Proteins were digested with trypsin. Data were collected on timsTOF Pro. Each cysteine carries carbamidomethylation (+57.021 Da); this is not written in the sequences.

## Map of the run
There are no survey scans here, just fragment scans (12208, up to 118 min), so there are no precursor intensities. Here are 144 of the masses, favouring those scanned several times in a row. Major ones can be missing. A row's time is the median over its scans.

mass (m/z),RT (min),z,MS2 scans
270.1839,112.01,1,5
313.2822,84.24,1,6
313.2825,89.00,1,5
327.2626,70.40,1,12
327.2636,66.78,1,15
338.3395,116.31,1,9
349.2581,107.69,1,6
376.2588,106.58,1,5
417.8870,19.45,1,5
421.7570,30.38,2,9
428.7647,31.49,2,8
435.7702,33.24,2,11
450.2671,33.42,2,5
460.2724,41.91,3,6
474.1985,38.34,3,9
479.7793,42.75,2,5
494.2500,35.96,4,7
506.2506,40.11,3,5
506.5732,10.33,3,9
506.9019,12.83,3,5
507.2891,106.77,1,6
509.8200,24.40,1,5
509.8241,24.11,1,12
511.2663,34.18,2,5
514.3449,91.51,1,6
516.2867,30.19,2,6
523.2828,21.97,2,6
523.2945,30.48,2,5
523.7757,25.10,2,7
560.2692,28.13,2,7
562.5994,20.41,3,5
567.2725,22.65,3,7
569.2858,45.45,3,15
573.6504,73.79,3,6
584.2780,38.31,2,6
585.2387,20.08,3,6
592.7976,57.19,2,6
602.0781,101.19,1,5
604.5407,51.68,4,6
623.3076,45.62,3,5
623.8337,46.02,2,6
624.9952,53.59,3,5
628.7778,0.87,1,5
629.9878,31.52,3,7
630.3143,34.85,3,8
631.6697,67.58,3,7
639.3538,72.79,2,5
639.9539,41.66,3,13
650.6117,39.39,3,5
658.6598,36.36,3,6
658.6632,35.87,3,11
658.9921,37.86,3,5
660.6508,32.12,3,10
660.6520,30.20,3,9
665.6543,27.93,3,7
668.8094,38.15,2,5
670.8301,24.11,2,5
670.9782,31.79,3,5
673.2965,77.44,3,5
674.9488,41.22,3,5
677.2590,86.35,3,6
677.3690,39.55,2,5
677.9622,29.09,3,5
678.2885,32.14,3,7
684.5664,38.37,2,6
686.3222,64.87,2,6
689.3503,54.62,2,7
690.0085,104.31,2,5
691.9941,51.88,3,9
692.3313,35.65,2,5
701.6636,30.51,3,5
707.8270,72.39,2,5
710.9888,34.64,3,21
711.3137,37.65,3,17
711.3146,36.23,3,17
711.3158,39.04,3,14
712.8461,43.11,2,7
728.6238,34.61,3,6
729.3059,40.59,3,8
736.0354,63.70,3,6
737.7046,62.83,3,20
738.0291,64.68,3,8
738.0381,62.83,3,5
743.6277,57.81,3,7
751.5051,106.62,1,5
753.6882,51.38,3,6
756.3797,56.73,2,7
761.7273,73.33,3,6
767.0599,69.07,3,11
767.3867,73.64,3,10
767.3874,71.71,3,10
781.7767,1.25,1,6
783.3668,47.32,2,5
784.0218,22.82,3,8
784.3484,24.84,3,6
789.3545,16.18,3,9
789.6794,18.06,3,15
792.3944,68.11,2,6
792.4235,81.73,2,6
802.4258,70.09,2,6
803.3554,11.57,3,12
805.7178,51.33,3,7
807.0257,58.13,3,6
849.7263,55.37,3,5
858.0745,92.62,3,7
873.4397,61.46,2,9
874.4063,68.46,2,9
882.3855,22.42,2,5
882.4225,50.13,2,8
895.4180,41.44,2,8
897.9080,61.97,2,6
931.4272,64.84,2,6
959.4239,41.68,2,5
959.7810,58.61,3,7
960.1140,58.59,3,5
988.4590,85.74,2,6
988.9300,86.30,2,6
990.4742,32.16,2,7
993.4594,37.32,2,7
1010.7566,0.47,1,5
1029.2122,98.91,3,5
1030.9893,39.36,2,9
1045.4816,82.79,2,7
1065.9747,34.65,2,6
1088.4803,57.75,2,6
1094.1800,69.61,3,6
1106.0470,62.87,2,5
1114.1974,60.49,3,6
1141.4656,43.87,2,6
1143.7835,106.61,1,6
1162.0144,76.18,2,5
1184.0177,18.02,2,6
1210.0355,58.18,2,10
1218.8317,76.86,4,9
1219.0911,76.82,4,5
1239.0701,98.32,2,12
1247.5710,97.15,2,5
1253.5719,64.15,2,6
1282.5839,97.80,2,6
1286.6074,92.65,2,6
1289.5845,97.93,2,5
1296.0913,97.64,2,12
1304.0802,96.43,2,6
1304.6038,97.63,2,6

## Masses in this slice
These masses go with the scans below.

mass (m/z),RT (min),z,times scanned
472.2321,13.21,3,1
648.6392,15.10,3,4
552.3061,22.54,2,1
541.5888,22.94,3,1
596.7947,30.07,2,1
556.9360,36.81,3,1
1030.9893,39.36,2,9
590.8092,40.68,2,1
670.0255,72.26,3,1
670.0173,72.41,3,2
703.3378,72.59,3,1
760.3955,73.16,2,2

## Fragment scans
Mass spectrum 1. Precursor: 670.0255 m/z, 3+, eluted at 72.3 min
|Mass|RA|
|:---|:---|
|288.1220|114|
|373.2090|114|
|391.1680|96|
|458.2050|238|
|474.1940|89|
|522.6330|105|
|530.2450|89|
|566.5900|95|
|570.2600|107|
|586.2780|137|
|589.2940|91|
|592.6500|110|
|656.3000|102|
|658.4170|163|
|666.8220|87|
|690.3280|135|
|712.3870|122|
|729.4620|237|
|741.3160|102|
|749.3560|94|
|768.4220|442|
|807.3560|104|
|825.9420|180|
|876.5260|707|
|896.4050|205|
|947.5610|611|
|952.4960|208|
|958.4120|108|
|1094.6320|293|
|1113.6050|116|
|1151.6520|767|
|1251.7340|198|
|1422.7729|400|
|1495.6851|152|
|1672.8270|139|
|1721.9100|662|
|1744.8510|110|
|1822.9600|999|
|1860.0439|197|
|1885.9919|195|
Likeliest peptide: NATADIGDVGFAFANVAVKK
Match probability: 99%
What each peak is: 586.2780 (b6) | 658.4170 (y6) | 729.4620 (y7) | 768.4220 (y15(2+)) | 825.9420 (y16(2+)) | 876.5260 (y8) | 896.4050 (b10-18) | 947.5610 (y9) | 1094.6320 (y10) | 1151.6520 (y11) | 1422.7729 (y14) | 1721.9100 (y17) | 1822.9600 (y18)

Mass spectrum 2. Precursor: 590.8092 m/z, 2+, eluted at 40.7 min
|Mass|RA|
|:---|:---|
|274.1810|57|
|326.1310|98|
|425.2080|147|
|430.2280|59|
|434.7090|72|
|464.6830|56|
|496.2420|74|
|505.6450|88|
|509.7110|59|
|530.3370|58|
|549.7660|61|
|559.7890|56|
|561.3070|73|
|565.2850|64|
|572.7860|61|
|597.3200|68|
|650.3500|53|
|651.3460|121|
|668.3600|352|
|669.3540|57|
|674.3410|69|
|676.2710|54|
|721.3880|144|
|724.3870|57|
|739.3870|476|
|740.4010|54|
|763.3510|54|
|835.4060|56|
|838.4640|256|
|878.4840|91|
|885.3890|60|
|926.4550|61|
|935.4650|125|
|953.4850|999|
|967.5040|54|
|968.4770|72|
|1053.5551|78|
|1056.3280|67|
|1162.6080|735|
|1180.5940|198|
Likeliest peptide: QVDVAAYSSLK
Match probability: 99%
What each peak is: 326.1310 (b3-17) | 425.2080 (b4-17) | 496.2420 (b5-17) | 597.3200 (y5) | 650.3500 (y6-18) | 668.3600 (y6) | 721.3880 (y7-18) | 739.3870 (y7) | 838.4640 (y8) | 935.4650 (y9-18) | 953.4850 (y9)

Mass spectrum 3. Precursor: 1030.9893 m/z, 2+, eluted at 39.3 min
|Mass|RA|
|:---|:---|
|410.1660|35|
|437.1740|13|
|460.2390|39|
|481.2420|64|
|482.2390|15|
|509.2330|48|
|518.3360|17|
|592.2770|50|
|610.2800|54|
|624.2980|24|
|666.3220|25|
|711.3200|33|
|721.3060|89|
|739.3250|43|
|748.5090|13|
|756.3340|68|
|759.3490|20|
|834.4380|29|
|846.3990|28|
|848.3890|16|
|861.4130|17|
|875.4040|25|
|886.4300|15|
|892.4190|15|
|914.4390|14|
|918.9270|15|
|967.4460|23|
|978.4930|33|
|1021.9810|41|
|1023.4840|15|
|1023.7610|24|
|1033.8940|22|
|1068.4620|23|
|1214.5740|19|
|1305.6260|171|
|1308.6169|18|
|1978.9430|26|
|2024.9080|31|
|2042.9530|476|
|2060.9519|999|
Likeliest peptide: no confident match

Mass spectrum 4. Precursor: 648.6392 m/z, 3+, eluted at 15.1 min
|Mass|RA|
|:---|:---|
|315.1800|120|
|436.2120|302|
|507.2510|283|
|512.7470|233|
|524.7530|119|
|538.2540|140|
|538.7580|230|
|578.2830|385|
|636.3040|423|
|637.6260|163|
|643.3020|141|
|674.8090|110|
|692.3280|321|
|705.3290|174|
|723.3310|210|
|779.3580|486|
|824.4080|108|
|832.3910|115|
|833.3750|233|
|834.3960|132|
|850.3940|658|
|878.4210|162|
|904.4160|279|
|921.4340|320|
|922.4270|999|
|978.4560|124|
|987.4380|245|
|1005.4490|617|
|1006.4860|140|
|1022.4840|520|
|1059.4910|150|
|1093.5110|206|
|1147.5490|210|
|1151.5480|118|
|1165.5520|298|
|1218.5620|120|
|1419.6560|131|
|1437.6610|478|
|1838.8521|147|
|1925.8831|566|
Likeliest peptide: SRAYSASQATAASNAASSSR
Match probability: 99%
What each peak is: 315.1800 (b3) | 436.2120 (y4) | 507.2510 (y5) | 538.2540 (y12-18(2+)) | 538.7580 (b11-18(2+)) | 578.2830 (y6) | 636.3040 (b6) | 674.8090 (b14-18(2+)) | 692.3280 (y7) | 705.3290 (b7-18) | 723.3310 (b7) | 779.3580 (y8) | 832.3910 (y9-18) | 833.3750 (b8-18) | 850.3940 (y9) | 904.4160 (b9-18) | 921.4340 (y10) | 922.4270 (b9) | 1005.4490 (y11-17) | 1022.4840 (y11) | 1093.5110 (y12) | 1147.5490 (b12-18) | 1165.5520 (b12) | 1419.6560 (b15-18) | 1437.6610 (b15) | 1838.8521 (y19-18)

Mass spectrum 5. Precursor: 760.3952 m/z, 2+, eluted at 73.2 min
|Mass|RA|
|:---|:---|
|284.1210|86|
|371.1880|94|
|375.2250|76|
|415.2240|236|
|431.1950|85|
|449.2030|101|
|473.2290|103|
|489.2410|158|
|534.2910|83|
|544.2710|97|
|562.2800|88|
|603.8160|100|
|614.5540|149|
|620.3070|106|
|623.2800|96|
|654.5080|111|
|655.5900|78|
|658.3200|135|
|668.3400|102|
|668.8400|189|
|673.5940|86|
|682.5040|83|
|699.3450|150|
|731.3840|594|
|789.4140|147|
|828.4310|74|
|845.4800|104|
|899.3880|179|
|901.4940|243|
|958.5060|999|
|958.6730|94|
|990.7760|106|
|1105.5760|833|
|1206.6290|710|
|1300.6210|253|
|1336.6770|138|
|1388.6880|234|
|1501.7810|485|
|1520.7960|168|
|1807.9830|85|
Likeliest peptide: IAETFGGINLEDIK
Match probability: 99%
What each peak is: 375.2250 (y3) | 415.2240 (b4) | 449.2030 (int(AETF)) | 534.2910 (a5) | 544.2710 (b5-18) | 562.2800 (b5) | 603.8160 (y11(2+)) | 658.3200 (b7-18) | 668.3400 (y12(2+)) | 731.3840 (y6) | 789.4140 (b8) | 901.4940 (y8) | 958.5060 (y9) | 1105.5760 (y10) | 1206.6290 (y11) | 1388.6880 (y13-18)

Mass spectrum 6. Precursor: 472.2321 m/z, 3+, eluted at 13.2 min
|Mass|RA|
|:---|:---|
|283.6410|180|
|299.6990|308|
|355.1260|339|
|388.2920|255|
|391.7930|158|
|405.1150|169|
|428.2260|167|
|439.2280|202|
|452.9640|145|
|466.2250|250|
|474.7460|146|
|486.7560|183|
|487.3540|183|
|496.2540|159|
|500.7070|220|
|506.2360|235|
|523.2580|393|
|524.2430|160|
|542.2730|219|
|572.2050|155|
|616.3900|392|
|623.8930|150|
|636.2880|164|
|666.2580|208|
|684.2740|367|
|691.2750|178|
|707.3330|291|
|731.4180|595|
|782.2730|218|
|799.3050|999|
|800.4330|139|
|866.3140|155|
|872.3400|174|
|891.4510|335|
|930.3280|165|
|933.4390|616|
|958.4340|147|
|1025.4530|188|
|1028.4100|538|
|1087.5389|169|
Likeliest peptide: HSIEGCDEVIKK
Match probability: 99%
What each peak is: 299.6990 (y5-18(2+)) | 388.2920 (y3) | 466.2250 (y8-17(2+)) | 474.7460 (y8(2+)) | 487.3540 (y4) | 506.2360 (b5-18) | 524.2430 (b5) | 616.3900 (y5) | 666.2580 (b6-18) | 684.2740 (b6) | 731.4180 (y6) | 799.3050 (b7) | 891.4510 (y7)

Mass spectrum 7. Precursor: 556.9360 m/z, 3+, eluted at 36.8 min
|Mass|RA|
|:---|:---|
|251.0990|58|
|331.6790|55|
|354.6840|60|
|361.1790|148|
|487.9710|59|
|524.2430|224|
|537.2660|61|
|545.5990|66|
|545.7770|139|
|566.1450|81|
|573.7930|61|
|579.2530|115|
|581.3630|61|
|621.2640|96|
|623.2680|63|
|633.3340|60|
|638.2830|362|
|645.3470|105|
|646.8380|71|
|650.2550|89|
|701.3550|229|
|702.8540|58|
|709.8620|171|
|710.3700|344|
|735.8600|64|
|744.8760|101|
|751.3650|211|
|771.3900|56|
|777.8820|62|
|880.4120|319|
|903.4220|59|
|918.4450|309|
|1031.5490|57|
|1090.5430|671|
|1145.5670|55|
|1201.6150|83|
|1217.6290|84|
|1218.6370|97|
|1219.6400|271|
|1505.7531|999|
Likeliest peptide: YSEAKPIELNYGER
Match probability: 90%
What each peak is: 251.0990 (b2) | 361.1790 (y3) | 524.2430 (y4) | 537.2660 (y9-17(2+)) | 545.7770 (y9(2+)) | 621.2640 (y5-17) | 638.2830 (y5) | 645.3470 (y11(2+)) | 701.3550 (y12-17(2+)) | 709.8620 (y12(2+)) | 744.8760 (y13-17(2+)) | 751.3650 (y6) | 771.3900 (b7-18) | 880.4120 (y7) | 918.4450 (b8) | 1031.5490 (b9) | 1090.5430 (y9) | 1145.5670 (b10) | 1201.6150 (y10-17) | 1218.6370 (y10) | 1505.7531 (y13)

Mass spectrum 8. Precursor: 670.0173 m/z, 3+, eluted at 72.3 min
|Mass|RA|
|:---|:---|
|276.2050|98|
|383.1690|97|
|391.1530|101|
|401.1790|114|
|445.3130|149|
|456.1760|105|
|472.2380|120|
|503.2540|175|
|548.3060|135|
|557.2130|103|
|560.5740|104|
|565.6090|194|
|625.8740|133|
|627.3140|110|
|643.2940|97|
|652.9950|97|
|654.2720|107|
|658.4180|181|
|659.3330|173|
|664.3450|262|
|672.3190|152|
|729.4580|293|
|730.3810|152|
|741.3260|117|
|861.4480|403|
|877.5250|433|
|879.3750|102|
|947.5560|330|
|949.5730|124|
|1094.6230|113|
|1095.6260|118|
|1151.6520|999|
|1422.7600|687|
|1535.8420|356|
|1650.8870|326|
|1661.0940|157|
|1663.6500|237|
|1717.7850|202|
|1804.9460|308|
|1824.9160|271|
The same precursor as scan 1 and at about the same time. Recurring here: that scan's y6, y7, y9, y10, y11 and y14.
Likeliest peptide: NATADIGDVGFAFANVAVKK
Match probability: 99%
What each peak is: 445.3130 (y4) | 456.1760 (b5-17) | 625.8740 (y12(2+)) | 643.2940 (b7) | 658.4180 (y6) | 664.3450 (precursor-17(3+)) | 729.4580 (y7) | 861.4480 (y17(2+)) | 947.5560 (y9) | 1094.6230 (y10) | 1095.6260 (y10 M+1) | 1151.6520 (y11) | 1422.7600 (y14) | 1535.8420 (y15) | 1650.8870 (y16) | 1804.9460 (y18-18)

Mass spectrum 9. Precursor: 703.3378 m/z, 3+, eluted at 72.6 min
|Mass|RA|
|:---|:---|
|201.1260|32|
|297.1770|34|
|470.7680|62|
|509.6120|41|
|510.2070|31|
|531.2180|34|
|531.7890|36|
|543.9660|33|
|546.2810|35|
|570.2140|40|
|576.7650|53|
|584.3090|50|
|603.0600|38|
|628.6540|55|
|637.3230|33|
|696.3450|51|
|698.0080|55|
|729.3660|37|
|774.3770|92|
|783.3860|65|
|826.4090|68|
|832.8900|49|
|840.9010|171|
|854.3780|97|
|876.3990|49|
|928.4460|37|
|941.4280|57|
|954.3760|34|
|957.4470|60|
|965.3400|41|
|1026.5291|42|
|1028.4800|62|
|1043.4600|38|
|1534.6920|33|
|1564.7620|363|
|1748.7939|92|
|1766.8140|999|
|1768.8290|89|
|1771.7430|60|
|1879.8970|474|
Likeliest peptide: DLISDWRAPLSCGNYNVK
Match probability: 90%
What each peak is: 584.3090 (b10(2+)) | 637.3230 (y5) | 774.3770 (y13-17(2+)) | 854.3780 (y7) | 1564.7620 (y13) | 1748.7939 (b15) | 1766.8140 (y15) | 1879.8970 (y16)

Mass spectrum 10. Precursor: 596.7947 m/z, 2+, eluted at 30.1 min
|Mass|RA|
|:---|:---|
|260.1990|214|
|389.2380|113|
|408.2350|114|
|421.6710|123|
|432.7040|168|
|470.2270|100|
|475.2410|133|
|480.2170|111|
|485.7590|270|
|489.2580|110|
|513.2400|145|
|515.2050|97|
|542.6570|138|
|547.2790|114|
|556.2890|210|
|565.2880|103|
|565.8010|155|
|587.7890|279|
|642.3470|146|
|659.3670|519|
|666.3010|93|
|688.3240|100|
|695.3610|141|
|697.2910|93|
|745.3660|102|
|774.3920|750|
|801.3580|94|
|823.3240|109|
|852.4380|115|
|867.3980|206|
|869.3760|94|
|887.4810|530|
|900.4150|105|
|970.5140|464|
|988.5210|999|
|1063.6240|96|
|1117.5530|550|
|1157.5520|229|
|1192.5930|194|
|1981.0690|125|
Likeliest peptide: GM[Oxidation]TLDQAAELK
Match probability: 99%
What each peak is: 260.1990 (y2) | 389.2380 (y3) | 485.7590 (y9-18(2+)) | 587.7890 (precursor-18(2+)) | 642.3470 (y6-17) | 659.3670 (y6) | 774.3920 (y7) | 887.4810 (y8) | 970.5140 (y9-18) | 988.5210 (y9) | 1117.5530 (y10-18)

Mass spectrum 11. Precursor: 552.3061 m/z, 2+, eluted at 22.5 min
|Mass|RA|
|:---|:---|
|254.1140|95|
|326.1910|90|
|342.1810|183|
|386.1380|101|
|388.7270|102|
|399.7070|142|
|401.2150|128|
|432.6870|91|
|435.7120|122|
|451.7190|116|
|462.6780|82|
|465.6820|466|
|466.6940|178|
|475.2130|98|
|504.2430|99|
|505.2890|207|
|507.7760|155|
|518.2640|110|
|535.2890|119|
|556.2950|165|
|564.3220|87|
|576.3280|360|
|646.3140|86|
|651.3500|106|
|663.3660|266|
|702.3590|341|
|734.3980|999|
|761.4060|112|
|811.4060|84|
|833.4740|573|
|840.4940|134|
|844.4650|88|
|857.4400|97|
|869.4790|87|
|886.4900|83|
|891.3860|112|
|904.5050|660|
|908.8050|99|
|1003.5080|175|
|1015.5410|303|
Likeliest peptide: AQAVASALSSAK
Match probability: 99%
What each peak is: 254.1140 (b3-17) | 505.2890 (y5) | 507.7760 (y11-18(2+)) | 576.3280 (y6) | 663.3660 (y7) | 734.3980 (y8) | 833.4740 (y9) | 886.4900 (y10-18) | 904.5050 (y10) | 1015.5410 (y11-17)

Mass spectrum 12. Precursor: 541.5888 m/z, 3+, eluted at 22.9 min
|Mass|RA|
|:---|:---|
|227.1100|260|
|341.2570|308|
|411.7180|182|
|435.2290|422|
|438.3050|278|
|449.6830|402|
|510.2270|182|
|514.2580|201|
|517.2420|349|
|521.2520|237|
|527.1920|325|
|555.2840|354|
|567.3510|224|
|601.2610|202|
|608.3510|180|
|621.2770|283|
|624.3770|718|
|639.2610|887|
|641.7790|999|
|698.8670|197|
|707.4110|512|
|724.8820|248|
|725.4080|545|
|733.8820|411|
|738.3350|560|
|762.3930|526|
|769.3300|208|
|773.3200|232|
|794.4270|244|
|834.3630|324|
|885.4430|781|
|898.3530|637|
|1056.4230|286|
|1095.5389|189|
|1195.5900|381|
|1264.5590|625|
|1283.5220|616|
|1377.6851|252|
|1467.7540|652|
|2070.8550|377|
Likeliest peptide: KLVPEGTCVEM[Oxidation]ESK
Match probability: 90%
What each peak is: 341.2570 (b3) | 438.3050 (b4) | 449.6830 (y7(2+)) | 510.2270 (y4) | 567.3510 (b5) | 624.3770 (b6) | 639.2610 (y5) | 641.7790 (y11(2+)) | 707.4110 (b7-18) | 725.4080 (b7) | 738.3350 (y6) | 834.3630 (y7-64) | 885.4430 (b8) | 898.3530 (y7) | 1056.4230 (y9) | 1095.5389 (b10-18)

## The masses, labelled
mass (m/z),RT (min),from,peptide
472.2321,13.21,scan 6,HSIEGCDEVIKK
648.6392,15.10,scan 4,SRAYSASQATAASNAASSSR
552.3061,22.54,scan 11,AQAVASALSSAK
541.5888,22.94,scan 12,KLVPEGTCVEM[Oxidation]ESK
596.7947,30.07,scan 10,GM[Oxidation]TLDQAAELK
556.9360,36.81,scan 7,YSEAKPIELNYGER
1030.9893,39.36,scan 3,unknown
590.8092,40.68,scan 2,QVDVAAYSSLK
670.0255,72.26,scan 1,NATADIGDVGFAFANVAVKK
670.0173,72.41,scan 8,NATADIGDVGFAFANVAVKK
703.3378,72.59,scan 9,DLISDWRAPLSCGNYNVK
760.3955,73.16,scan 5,IAETFGGINLEDIK